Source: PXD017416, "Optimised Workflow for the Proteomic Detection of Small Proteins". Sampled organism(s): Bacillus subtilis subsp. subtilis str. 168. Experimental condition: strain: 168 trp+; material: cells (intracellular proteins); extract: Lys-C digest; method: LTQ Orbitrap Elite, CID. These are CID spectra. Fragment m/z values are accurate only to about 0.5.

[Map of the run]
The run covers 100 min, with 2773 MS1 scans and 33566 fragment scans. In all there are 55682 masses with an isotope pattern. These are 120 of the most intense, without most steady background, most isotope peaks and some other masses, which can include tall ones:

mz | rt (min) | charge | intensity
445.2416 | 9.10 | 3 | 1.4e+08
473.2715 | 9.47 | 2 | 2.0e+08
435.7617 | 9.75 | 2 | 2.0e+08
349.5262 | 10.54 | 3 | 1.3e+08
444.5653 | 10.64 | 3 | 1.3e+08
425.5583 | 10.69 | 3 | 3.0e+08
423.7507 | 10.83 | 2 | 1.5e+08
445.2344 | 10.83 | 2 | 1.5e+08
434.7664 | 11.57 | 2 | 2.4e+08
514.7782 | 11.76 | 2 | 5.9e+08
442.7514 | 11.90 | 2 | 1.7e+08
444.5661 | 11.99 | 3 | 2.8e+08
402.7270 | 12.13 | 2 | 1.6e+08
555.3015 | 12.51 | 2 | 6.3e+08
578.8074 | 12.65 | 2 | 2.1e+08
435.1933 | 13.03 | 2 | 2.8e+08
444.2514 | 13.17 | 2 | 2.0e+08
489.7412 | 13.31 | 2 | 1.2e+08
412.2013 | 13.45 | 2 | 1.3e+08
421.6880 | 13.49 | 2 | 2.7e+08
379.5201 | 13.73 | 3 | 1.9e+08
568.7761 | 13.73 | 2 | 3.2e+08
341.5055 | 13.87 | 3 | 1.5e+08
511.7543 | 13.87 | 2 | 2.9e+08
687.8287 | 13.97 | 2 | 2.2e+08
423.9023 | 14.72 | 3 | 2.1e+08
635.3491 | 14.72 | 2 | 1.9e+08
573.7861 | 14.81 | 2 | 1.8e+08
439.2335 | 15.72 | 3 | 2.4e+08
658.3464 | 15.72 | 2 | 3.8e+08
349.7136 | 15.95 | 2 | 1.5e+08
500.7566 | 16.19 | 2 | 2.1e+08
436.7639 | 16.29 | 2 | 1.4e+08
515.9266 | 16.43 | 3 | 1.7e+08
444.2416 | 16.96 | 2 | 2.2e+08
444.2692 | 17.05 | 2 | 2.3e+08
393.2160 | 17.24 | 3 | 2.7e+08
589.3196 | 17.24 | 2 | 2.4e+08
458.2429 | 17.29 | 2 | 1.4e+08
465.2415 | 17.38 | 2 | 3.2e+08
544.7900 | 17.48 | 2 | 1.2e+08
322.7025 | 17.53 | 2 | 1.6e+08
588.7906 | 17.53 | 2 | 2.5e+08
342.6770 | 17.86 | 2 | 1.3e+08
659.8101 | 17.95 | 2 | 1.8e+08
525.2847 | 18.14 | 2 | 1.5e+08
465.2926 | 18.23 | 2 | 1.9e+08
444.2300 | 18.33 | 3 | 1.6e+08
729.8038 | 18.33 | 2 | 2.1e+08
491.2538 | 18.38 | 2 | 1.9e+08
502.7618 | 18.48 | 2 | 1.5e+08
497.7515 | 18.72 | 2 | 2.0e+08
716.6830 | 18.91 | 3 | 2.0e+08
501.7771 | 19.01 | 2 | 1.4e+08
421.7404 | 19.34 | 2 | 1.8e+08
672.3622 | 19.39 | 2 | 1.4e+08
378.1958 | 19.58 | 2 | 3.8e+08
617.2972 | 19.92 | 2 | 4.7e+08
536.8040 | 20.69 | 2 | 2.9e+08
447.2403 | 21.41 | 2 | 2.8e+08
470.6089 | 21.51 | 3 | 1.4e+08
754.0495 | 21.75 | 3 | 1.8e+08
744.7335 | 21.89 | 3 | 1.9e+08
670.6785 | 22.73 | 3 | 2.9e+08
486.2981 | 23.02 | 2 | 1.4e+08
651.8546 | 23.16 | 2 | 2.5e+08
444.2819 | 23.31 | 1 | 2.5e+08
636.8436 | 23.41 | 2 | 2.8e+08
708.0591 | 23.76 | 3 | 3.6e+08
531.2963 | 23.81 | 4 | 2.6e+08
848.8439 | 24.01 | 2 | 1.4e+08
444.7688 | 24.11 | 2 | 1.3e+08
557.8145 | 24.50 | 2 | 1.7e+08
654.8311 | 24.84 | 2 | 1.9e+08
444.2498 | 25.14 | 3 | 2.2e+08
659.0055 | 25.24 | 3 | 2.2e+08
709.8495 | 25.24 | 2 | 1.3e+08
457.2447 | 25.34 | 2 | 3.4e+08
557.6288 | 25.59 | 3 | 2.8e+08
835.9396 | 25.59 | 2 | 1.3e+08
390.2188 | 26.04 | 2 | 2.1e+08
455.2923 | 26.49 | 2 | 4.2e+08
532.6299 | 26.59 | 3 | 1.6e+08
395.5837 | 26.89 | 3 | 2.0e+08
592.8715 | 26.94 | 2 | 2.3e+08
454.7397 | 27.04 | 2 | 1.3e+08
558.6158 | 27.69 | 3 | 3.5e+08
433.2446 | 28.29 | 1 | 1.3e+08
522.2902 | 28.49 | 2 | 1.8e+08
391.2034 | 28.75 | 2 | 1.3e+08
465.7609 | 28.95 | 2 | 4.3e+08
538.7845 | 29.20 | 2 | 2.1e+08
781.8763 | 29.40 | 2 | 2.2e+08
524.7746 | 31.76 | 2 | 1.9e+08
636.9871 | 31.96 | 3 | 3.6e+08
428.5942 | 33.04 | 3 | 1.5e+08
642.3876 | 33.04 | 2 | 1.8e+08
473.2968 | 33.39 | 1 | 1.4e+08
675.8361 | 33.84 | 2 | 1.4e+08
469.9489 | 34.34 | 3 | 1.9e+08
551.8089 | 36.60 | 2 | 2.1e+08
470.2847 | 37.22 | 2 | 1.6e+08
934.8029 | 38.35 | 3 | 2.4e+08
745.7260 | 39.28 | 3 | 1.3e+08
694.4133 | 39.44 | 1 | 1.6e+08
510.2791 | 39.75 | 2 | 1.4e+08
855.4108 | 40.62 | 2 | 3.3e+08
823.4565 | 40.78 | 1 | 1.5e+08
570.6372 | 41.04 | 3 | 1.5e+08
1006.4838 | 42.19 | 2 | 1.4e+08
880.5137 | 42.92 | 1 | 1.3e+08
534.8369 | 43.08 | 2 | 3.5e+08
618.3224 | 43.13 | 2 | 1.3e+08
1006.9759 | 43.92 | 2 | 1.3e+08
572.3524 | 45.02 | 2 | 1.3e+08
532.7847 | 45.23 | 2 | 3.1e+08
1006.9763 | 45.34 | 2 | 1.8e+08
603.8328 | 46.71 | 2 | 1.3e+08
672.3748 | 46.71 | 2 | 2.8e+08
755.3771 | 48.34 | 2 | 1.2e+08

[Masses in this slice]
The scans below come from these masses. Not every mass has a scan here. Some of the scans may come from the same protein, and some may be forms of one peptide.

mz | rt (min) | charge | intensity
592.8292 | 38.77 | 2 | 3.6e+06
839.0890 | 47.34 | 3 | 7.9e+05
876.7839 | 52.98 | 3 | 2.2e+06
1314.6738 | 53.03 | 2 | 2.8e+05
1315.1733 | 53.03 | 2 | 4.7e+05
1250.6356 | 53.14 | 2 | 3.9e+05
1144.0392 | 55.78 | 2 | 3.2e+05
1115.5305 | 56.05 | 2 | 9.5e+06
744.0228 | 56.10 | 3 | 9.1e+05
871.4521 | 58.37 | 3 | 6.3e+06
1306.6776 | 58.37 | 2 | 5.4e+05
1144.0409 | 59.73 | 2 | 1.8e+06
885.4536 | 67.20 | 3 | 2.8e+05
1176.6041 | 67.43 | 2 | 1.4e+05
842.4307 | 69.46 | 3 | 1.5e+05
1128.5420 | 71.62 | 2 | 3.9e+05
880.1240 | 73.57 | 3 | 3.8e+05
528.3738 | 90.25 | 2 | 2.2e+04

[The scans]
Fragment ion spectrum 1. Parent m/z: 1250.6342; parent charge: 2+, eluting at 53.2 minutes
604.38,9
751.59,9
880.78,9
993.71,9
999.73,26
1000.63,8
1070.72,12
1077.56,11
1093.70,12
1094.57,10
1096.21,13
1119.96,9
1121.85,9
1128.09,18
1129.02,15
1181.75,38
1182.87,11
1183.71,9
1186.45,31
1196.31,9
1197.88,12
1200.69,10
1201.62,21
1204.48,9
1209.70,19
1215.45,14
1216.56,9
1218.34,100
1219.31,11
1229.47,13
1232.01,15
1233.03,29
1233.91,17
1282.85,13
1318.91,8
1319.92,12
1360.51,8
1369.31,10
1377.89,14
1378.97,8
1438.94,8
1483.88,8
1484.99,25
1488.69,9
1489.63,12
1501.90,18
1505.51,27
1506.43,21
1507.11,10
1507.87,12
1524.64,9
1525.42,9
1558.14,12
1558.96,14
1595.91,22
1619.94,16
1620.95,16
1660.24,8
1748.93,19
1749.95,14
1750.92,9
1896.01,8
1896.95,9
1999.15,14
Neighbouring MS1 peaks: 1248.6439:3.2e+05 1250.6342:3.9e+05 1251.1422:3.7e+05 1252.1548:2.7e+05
Possible identities:
- VFVNMFGRETPVELEFTQIDK picked at isotope +1 | 0.90
Protein: Transcription termination/antitermination protein NusG (nusG, Q06795)
Interpreted peaks: 604.38: y5, 751.59: y6, 880.78: y7, 993.71: y8, 1077.56: y18^2+, 1181.75: b10, 1182.87: b10 iso1, 1200.69: y20^2+, 1318.91: y11, 1377.89: b12, 1378.97: b12 iso1, 1488.69: b13-H2O, 1619.94: b14, 1620.95: b14 iso1, 1748.93: b15, 1749.95: b15 iso1, 1896.01: b16, 1896.95: b16 iso1

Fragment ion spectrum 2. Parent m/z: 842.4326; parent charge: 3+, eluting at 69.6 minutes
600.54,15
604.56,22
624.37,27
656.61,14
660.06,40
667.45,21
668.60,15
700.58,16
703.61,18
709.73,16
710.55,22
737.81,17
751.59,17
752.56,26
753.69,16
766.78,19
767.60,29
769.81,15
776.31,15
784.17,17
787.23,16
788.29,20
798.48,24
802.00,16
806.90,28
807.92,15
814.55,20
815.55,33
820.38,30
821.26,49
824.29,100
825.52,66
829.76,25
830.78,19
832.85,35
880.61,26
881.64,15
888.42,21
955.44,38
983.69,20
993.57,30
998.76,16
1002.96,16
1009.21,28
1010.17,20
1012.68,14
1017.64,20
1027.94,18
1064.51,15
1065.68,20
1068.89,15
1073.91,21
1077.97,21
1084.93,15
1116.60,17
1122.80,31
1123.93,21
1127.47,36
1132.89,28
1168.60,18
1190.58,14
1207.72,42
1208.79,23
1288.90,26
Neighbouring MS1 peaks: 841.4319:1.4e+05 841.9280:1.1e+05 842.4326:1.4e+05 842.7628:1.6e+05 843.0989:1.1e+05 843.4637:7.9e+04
Possible identities:
- [Delta:H(2)C(2)]-VFVNMFGRETPVELEFTQIDK | 0.75
Protein: Transcription termination/antitermination protein NusG (nusG, Q06795), if the peptide is right
Interpreted peaks: 604.56: y5 or b10^2+, 660.06: y11^2+, 710.55: y12^2+, 751.59: y6, 880.61: y7, 888.42: b15^2+, 955.44: y16^2+, 993.57: y8, 1077.97: y18^2+, 1122.80: y9, 1123.93: y9 iso1, 1127.47: y19^2+, 1132.89: b19^2+, 1207.72: b10, 1208.79: b10 iso1

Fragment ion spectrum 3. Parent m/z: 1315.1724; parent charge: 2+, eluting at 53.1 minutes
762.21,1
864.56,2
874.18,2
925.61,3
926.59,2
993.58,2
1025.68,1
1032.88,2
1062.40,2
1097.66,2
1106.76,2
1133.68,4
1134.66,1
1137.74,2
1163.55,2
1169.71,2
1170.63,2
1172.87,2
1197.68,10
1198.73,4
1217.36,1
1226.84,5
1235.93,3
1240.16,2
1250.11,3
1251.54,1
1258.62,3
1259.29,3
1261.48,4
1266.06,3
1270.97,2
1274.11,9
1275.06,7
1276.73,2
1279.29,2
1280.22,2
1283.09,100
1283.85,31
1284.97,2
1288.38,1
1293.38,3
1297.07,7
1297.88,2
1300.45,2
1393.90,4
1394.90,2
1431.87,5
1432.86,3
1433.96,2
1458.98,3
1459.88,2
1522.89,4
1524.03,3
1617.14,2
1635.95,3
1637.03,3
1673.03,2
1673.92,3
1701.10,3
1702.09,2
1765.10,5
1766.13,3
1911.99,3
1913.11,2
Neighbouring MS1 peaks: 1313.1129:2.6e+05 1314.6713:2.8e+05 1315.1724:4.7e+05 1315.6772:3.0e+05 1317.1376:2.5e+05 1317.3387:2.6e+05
Possible identities:
- VFVNM[Oxidation]FGRETPVELEFTQIDKL picked at isotope +1 | 0.85
Protein: Transcription termination/antitermination protein NusG (nusG, Q06795)
Interpreted peaks: 864.56: y7, 1106.76: y9, 1197.68: b10, 1198.73: b10 iso1, 1235.93: y10, 1393.90: b12, 1394.90: b12 iso1, 1431.87: y12, 1432.86: y12 iso1, 1522.89: b13, 1524.03: b13 iso1, 1635.95: b14, 1637.03: b14 iso1, 1765.10: b15, 1766.13: b15 iso1, 1911.99: b16, 1913.11: b16 iso1

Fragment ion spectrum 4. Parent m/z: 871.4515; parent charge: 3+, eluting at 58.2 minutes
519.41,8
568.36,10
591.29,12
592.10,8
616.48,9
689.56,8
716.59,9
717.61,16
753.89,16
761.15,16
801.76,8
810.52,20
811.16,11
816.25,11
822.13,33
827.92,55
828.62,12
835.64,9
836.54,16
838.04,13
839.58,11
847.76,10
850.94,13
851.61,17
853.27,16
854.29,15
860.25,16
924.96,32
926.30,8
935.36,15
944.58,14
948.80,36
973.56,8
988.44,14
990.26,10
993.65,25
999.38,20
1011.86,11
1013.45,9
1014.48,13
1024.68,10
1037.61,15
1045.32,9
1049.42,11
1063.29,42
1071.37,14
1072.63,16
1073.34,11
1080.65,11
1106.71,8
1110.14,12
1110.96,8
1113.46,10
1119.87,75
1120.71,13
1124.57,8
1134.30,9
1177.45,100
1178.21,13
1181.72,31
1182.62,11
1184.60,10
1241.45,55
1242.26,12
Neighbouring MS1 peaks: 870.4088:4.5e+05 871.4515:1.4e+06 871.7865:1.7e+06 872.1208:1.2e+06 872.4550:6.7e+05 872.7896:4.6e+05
Possible identities:
- VFVNMFGRETPVELEFTQIDKL | 0.99
Protein: Transcription termination/antitermination protein NusG (nusG, Q06795)
Interpreted peaks: 591.29: b5 or b10^2+, 616.48: y5, 689.56: b12^2+, 716.59: y12^2+, 717.61: y6, 753.89: b13^2+, 810.52: b14^2+, 827.92: b21^3+, 948.80: b16^2+, 993.65: y8, 999.38: b17^2+, 1011.86: y17^2+, 1063.29: b18^2+, 1080.65: b9, 1106.71: y9, 1119.87: b19^2+, 1134.30: y19^2+, 1177.45: b20^2+, 1181.72: b10, 1182.62: b10 iso1, 1241.45: b21^2+

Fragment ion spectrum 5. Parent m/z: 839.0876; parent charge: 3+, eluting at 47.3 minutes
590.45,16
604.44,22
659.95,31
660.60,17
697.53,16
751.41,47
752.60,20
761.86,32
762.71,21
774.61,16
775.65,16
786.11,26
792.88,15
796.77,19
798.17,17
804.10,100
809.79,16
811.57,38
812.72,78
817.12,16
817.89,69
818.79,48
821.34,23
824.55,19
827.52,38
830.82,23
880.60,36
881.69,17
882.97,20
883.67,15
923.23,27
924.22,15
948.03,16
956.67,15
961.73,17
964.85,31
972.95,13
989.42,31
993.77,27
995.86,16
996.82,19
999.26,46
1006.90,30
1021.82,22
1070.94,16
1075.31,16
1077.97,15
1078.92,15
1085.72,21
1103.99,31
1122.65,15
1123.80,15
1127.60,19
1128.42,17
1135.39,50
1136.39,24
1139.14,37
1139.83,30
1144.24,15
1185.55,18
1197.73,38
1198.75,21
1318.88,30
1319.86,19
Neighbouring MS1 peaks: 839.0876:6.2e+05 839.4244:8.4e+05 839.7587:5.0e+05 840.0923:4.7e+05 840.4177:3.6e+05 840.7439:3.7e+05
Possible identities:
- VFVNM[Oxidation]FGRETPVELEFTQIDK | 0.99
Protein: Transcription termination/antitermination protein NusG (nusG, Q06795)
Interpreted peaks: 590.45: b5-NH3 or b10-H2O^2+, 604.44: y5, 659.95: y11^2+, 697.53: b12^2+, 751.41: y6, 752.60: y6 iso1, 761.86: b13^2+, 811.57: b7, 880.60: y7, 956.67: b16^2+, 993.77: y8, 1085.72: y18^2+, 1122.65: y9, 1135.39: y19^2+, 1185.55: b20^2+, 1197.73: b10, 1198.75: b10 iso1, 1318.88: y11, 1319.86: y11 iso1

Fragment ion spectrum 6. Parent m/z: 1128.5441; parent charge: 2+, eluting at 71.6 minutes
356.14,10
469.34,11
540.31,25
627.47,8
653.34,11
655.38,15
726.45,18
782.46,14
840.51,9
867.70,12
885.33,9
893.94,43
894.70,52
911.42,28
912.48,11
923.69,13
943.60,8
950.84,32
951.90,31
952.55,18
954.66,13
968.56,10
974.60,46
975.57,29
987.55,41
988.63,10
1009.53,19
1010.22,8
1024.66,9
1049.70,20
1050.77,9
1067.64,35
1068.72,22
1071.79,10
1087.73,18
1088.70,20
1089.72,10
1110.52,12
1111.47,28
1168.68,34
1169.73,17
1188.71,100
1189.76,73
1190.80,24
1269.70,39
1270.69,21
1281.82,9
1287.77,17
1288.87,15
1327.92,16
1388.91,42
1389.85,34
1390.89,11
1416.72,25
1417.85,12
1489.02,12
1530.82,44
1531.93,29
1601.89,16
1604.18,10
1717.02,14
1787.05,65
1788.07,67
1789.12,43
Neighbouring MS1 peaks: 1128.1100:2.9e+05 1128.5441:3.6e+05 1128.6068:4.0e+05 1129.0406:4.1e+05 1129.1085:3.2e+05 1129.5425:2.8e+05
Possible identities:
- [Delta:H(2)C(2)]-VIDGPFANFTGSIEEIDYDK | 0.85
Protein: Transcription termination/antitermination protein NusG (nusG, Q06795)
Interpreted peaks: 540.31: y4, 627.47: a6, 653.34: y5, 655.38: b6, 726.45: b7, 782.46: y6, 840.51: b8, 911.42: y7, 912.48: y7 iso1, 923.69: y16^2+, 987.55: b9, 988.63: b9 iso1, 1009.53: y18^2+, 1024.66: y8, 1088.70: b10, 1089.72: b10 iso1, 1111.47: y9, 1168.68: y10, 1169.73: y10 iso1, 1269.70: y11, 1270.69: y11 iso1, 1416.72: y12, 1417.85: y12 iso1, 1530.82: y13, 1531.93: y13 iso1, 1601.89: y14, 1717.02: b16

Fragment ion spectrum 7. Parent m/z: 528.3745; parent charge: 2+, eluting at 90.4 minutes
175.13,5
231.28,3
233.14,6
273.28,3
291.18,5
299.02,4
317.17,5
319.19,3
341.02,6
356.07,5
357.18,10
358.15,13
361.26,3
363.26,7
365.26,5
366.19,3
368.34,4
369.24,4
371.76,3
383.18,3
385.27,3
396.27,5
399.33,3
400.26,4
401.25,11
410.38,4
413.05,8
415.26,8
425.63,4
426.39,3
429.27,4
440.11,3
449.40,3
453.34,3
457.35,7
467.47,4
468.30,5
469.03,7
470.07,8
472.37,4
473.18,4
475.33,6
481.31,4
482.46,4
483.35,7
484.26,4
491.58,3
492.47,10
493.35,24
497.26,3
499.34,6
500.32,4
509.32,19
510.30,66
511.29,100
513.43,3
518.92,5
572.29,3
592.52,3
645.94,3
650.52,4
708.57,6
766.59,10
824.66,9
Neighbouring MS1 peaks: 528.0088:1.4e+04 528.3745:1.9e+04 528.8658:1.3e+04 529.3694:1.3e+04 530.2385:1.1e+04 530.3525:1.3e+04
Possible identities: none found

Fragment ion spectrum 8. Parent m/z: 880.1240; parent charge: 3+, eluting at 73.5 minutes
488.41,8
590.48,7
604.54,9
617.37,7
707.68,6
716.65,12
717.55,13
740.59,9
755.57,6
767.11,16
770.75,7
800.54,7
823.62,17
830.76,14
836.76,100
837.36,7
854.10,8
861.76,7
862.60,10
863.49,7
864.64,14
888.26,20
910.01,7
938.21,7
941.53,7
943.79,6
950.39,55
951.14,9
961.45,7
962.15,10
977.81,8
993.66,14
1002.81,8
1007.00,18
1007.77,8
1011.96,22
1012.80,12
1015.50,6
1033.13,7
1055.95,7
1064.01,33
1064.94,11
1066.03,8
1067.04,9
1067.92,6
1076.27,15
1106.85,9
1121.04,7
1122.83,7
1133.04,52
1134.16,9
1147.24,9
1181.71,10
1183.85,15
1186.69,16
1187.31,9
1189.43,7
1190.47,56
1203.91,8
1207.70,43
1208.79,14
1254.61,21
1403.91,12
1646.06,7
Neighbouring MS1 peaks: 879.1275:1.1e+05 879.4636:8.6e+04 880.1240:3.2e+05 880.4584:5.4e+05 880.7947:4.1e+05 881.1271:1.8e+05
Relative to scan 4, this peptide measures about 26.02 Da heavier. The peaks in common include that scan's y6, y8, y9 and y12^2+. Moved by the same mass, divided by the ion's charge: scan 4's b10 to 1207.70, b14^2+ to 823.62, b16^2+ to 961.45, b18^2+ to 1076.27, b19^2+ to 1133.04.
Possible identities:
- [Delta:H(2)C(2)]-VFVNMFGRETPVELEFTQIDKL | 0.80
Protein: Transcription termination/antitermination protein NusG (nusG, Q06795), if the peptide is right
Interpreted peaks: 488.41: y4, 604.54: b10^2+, 617.37: b5, 707.68: y12-H2O^2+, 716.65: y12^2+, 717.55: y6, 767.11: b13^2+ or y13^2+, 823.62: b14^2+, 836.76: b21^3+, 864.64: y7, 888.26: b15^2+, 938.21: y16^2+, 961.45: b16^2+, 993.66: y8, 1002.81: y17-H2O^2+, 1011.96: y17^2+ or b17^2+, 1076.27: b18^2+, 1106.85: y9, 1133.04: b19^2+, 1183.85: y20^2+, 1190.47: b20^2+, 1207.70: b10, 1208.79: b10 iso1, 1254.61: b21^2+, 1403.91: b12, 1646.06: b14

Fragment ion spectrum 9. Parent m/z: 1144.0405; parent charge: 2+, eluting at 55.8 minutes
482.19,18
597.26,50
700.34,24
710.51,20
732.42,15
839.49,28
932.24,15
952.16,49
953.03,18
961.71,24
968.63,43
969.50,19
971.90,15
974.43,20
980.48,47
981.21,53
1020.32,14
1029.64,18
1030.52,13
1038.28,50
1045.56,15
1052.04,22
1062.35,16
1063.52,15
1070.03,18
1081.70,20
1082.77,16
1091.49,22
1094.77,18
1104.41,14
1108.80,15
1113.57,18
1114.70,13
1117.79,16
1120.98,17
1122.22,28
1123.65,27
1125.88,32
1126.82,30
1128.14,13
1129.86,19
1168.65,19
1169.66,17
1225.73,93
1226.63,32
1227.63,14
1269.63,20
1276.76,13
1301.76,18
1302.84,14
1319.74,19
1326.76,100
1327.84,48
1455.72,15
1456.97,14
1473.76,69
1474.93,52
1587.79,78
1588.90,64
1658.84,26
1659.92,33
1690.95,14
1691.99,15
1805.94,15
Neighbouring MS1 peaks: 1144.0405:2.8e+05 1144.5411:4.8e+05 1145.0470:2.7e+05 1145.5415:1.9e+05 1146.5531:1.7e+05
Possible identities:
- VIDGPFANFTGSIEEIDYD[Carbamidomethyl]K | 0.45
- VIDGPFANFTGSIEEID[Carbamidomethyl]YDK | 0.25
Too few site-determining ions to place the modification firmly.
Protein: Transcription termination/antitermination protein NusG (nusG, Q06795), if the peptide is right
Interpreted peaks (first sequence): 482.19: y3 or b5, 597.26: y4, 700.34: b7, 710.51: y5, 839.49: y6, 952.16: y16^2+, 961.71: b9, 968.63: y7, 969.50: y7 iso1, 980.48: y17^2+, 1038.28: y18^2+, 1045.56: b10-NH3, 1081.70: y8, 1082.77: y8 iso1, 1094.77: y19^2+, 1168.65: y9, 1169.66: y9 iso1, 1225.73: y10, 1226.63: y10 iso1, 1301.76: b13-H2O, 1302.84: b13-H2O iso1, 1319.74: b13, 1326.76: y11, 1327.84: y11 iso1, 1455.72: y12-H2O, 1473.76: y12, 1474.93: y12 iso1, 1587.79: y13, 1588.90: y13 iso1, 1658.84: y14, 1659.92: y14 iso1, 1690.95: b16, 1691.99: b16 iso1, 1805.94: y15 or b17

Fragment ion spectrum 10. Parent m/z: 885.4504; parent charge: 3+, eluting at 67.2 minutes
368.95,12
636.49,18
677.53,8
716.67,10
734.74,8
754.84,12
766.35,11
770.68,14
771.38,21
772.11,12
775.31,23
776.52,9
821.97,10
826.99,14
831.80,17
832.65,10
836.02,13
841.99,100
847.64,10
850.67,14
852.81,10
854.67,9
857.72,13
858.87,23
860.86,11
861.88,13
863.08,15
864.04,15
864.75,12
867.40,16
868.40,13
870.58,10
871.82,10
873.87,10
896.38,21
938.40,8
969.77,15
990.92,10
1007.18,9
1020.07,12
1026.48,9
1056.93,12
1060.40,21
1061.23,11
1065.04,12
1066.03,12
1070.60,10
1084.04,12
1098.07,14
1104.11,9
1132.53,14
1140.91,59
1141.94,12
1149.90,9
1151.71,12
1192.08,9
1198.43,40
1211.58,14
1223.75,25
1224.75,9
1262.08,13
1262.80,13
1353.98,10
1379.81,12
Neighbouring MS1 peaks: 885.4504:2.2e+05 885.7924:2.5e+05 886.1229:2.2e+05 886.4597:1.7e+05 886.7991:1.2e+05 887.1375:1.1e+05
Against scan 4, this peptide measures about 42.00 Da heavier. Shared peaks include that scan's y12^2+. Moved by the same mass, divided by the ion's charge: that scan's b10 to 1223.75, b16^2+ to 969.77, b17^2+ to 1020.07, b18^2+ to 1084.04, b19^2+ to 1140.91.
Possible identities:
- [Delta:H(2)C(2)]-VFVNM[Oxidation]FGRETPVELEFTQIDKL | 0.80
Protein: Transcription termination/antitermination protein NusG (nusG, Q06795), if the peptide is right
Interpreted peaks: 716.67: y12^2+, 831.80: y14^2+ or b14^2+, 841.99: b21^3+, 969.77: b16^2+, 1020.07: b17^2+, 1084.04: b18^2+, 1140.91: b19^2+, 1192.08: y20^2+, 1198.43: b20^2+, 1223.75: b10, 1224.75: b10 iso1, 1262.08: b21^2+

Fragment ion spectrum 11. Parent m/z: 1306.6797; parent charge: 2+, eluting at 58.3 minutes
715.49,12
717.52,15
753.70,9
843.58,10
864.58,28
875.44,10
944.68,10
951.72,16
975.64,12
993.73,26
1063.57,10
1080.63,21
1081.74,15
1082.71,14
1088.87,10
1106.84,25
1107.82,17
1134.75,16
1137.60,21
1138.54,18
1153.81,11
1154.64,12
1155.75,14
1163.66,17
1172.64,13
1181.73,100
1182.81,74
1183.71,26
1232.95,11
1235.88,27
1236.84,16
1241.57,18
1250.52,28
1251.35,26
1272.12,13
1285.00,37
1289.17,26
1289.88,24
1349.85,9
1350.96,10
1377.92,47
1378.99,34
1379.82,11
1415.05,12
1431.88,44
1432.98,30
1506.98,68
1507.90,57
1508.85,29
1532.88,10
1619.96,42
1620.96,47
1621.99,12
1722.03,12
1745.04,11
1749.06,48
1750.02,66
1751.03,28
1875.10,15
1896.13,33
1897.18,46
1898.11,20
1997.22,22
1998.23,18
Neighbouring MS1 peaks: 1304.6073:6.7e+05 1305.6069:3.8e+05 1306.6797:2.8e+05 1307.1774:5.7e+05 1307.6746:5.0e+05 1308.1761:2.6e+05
Same neutral mass as scan 4, in a different charge state and at about the same time. Recurring here: that scan's b9, b10, y6, y8 and y9.
Possible identities:
- VFVNMFGRETPVELEFTQIDKL | 0.99
Protein: Transcription termination/antitermination protein NusG (nusG, Q06795)
Interpreted peaks: 717.52: y6, 864.58: y7, 951.72: b8, 975.64: y8-H2O, 993.73: y8, 1080.63: b9, 1081.74: b9 iso1, 1088.87: y9-H2O, 1106.84: y9, 1107.82: y9 iso1, 1153.81: a10, 1163.66: b10-H2O, 1181.73: b10, 1182.81: b10 iso1, 1235.88: y10, 1236.84: y10 iso1, 1349.85: a12, 1377.92: b12, 1378.99: b12 iso1, 1431.88: y12, 1432.98: y12 iso1, 1506.98: b13, 1507.90: b13 iso1, 1532.88: y13, 1619.96: b14, 1620.96: b14 iso1, 1749.06: b15, 1875.10: y16, 1896.13: b16, 1897.18: b16 iso1, 1997.22: b17, 1998.23: b17 iso1

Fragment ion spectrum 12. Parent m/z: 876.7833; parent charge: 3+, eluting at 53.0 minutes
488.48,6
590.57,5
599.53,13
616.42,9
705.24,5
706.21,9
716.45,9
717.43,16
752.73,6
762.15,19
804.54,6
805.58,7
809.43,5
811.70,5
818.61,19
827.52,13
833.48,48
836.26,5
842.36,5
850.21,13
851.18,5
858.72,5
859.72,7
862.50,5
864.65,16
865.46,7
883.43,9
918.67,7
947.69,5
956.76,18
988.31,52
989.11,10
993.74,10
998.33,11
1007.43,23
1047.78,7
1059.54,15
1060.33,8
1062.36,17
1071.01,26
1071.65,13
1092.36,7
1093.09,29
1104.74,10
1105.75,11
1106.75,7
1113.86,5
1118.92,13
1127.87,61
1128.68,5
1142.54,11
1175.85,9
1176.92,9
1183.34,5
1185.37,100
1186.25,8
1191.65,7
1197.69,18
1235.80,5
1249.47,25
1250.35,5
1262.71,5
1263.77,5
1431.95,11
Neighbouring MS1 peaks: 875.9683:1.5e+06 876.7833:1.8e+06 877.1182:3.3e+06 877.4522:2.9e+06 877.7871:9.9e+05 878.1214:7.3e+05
Relative to scan 11, the neutral mass is about 15.98 Da heavier. Recurring here: scan 11's y6, y7, y8, y10 and y12. Shifted by that mass: that scan's b10 to 1197.69.
Possible identities:
- VFVNM[Oxidation]FGRETPVELEFTQIDKL | 0.99
Protein: Transcription termination/antitermination protein NusG (nusG, Q06795)
Interpreted peaks: 488.48: y4, 599.53: b10^2+ or y5-NH3, 616.42: y5, 716.45: y12^2+, 717.43: y6, 762.15: b13^2+ or y19^3+, 818.61: b14^2+, 833.48: b21^3+, 864.65: y7, 865.46: y7 iso1, 883.43: b15^2+, 947.69: b16-H2O^2+, 956.76: b16^2+, 993.74: y8, 998.33: b17-H2O^2+, 1007.43: b17^2+, 1062.36: b18-H2O^2+, 1071.01: b18^2+, 1118.92: b19-H2O^2+, 1127.87: b19^2+, 1142.54: y19^2+, 1185.37: b20^2+, 1191.65: y20^2+, 1197.69: b10, 1235.80: y10, 1249.47: b21^2+, 1431.95: y12

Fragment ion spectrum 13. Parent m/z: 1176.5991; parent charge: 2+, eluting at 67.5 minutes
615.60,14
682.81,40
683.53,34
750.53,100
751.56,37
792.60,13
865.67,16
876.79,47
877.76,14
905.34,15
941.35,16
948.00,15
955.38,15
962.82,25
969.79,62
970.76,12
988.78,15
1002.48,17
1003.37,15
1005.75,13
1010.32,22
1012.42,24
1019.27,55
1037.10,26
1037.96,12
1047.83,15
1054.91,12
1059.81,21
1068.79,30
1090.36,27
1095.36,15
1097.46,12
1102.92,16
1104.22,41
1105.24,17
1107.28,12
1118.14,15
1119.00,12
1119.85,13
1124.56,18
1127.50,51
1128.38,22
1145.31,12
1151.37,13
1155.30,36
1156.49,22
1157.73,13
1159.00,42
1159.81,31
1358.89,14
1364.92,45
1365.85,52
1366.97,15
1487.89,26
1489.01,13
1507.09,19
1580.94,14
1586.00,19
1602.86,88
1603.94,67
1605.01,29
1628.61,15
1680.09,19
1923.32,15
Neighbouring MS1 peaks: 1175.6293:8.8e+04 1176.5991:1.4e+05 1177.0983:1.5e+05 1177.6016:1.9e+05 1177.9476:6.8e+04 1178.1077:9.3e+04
Possible identities: no peptide assigned

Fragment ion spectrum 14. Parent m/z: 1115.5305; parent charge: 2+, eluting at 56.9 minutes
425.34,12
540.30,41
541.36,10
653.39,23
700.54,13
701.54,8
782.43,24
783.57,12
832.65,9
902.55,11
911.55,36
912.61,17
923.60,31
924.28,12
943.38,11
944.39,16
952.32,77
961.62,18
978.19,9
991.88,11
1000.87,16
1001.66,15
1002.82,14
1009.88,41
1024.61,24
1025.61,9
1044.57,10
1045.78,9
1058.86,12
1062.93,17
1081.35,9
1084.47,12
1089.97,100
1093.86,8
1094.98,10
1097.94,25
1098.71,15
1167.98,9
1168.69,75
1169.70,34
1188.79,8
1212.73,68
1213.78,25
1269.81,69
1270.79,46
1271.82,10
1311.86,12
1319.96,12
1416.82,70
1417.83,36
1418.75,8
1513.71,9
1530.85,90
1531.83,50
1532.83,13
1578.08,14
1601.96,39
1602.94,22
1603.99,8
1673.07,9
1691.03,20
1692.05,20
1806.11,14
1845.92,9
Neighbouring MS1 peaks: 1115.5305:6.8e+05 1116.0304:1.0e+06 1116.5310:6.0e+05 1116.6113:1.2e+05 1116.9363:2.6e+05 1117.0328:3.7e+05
Compared with scan 6, this peptide measures about 26.03 Da lighter. Recurring here: that scan's y8, y10, y11, y12, y13, y14, y16^2+ and y18^2+. Moved by the same mass: that scan's b7 to 700.54, b9 to 961.62, b16 to 1691.03.
Possible identities:
- VIDGPFANFTGSIEEIDYDK | 0.99
Protein: Transcription termination/antitermination protein NusG (nusG, Q06795)
Interpreted peaks: 425.34: y3, 540.30: y4, 541.36: y4 iso1, 653.39: y5, 700.54: b7, 782.43: y6, 783.57: y6 iso1, 911.55: y7, 912.61: y7 iso1, 923.60: y16^2+, 952.32: y17^2+, 961.62: b9, 1009.88: y18^2+, 1024.61: y8, 1025.61: y8 iso1, 1044.57: b10-H2O, 1168.69: y10, 1169.70: y10 iso1, 1188.79: b12-H2O, 1269.81: y11, 1270.79: y11 iso1, 1416.82: y12, 1417.83: y12 iso1, 1530.85: y13, 1531.83: y13 iso1, 1601.96: y14, 1602.94: y14 iso1, 1691.03: b16, 1692.05: b16 iso1, 1806.11: b17, 1845.92: y16

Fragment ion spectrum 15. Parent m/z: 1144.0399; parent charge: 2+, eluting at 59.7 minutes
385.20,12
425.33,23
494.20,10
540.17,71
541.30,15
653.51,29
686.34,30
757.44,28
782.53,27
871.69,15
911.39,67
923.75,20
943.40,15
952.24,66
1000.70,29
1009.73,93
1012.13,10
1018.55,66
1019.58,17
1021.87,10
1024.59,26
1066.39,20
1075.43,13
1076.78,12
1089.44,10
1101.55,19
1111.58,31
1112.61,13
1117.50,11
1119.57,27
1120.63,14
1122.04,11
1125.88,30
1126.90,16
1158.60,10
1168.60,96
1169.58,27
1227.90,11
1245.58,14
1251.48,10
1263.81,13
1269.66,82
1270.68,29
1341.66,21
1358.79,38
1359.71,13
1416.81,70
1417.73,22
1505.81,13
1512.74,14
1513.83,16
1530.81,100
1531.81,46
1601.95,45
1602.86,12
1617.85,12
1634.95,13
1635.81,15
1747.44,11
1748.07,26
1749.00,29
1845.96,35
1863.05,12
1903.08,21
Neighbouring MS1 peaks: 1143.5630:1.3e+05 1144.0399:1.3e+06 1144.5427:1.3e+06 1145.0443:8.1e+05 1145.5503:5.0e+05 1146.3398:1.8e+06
Relative to scan 14, the neutral mass is about 57.02 Da heavier. Recurring here: that scan's y11, y12, y13, y14, y16, y16^2+, y17^2+ and y18^2+. Moved by the same mass: that scan's b7 to 757.44, b9 to 1018.55, b16 to 1748.07, b17 to 1863.05.
Possible identities:
- [Carbamidomethyl]-VIDGPFANFTGSIEEIDYDK | 0.75
Protein: Transcription termination/antitermination protein NusG (nusG, Q06795), if the peptide is right
Interpreted peaks: 385.20: b3, 425.33: y3, 540.17: y4, 541.30: y4 iso1, 653.51: y5, 686.34: b6, 757.44: b7, 782.53: y6, 871.69: b8, 911.39: y7, 923.75: y16^2+, 952.24: y17^2+, 1000.70: b9-H2O or y18-H2O^2+, 1009.73: y18^2+, 1018.55: b9, 1019.58: b9 iso1, 1024.59: y8, 1066.39: y19^2+, 1101.55: b10-H2O, 1111.58: y9, 1112.61: y9 iso1, 1119.57: b10, 1120.63: b10 iso1, 1158.60: b11-H2O, 1168.60: y10, 1169.58: y10 iso1, 1245.58: b12-H2O, 1263.81: b12, 1269.66: y11, 1270.68: y11 iso1, 1358.79: b13-H2O, 1416.81: y12, 1417.73: y12 iso1, 1505.81: b14, 1512.74: y13-H2O, 1513.83: y13-NH3, 1530.81: y13, 1531.81: y13 iso1, 1601.95: y14, 1602.86: y14 iso1, 1617.85: b15-NH3, 1634.95: b15, 1635.81: b15 iso1, 1748.07: b16, 1845.96: y16, 1863.05: b17, 1903.08: y17

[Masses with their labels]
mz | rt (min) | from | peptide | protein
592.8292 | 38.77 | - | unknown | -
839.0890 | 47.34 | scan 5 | VFVNM[Oxidation]FGRETPVELEFTQIDK | nusG
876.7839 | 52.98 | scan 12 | VFVNM[Oxidation]FGRETPVELEFTQIDKL | nusG
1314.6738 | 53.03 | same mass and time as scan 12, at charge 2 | VFVNM[Oxidation]FGRETPVELEFTQIDKL | nusG
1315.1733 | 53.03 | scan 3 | VFVNM[Oxidation]FGRETPVELEFTQIDKL picked at isotope +1 | nusG
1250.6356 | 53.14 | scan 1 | VFVNMFGRETPVELEFTQIDK picked at isotope +1 | nusG
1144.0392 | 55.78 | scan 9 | VIDGPFANFTGSIEEIDYD[Carbamidomethyl]K (only a guess) | nusG, if the peptide is right
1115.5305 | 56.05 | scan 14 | VIDGPFANFTGSIEEIDYDK | nusG
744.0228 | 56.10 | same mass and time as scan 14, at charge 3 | VIDGPFANFTGSIEEIDYDK | nusG
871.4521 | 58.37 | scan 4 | VFVNMFGRETPVELEFTQIDKL | nusG
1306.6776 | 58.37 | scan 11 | VFVNMFGRETPVELEFTQIDKL | nusG
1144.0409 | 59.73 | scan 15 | [Carbamidomethyl]-VIDGPFANFTGSIEEIDYDK (uncertain) | nusG, if the peptide is right
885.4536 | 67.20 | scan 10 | [Delta:H(2)C(2)]-VFVNM[Oxidation]FGRETPVELEFTQIDKL (uncertain) | nusG, if the peptide is right
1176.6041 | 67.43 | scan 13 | unknown | -
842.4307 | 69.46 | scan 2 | [Delta:H(2)C(2)]-VFVNMFGRETPVELEFTQIDK (uncertain) | nusG, if the peptide is right
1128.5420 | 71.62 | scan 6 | [Delta:H(2)C(2)]-VIDGPFANFTGSIEEIDYDK | nusG
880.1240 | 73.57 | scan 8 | [Delta:H(2)C(2)]-VFVNMFGRETPVELEFTQIDKL (uncertain) | nusG, if the peptide is right
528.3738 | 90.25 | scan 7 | unknown | -

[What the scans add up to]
- Scans 1, 3, 4, 5, 6, 11, 12 and 14: 3 peptides of Transcription termination/antitermination protein NusG (nusG, Q06795). These scans cover residues 132-151 and 156-177 of its 177 residues. Scans 2, 8, 9, 10 and 15 may belong here too.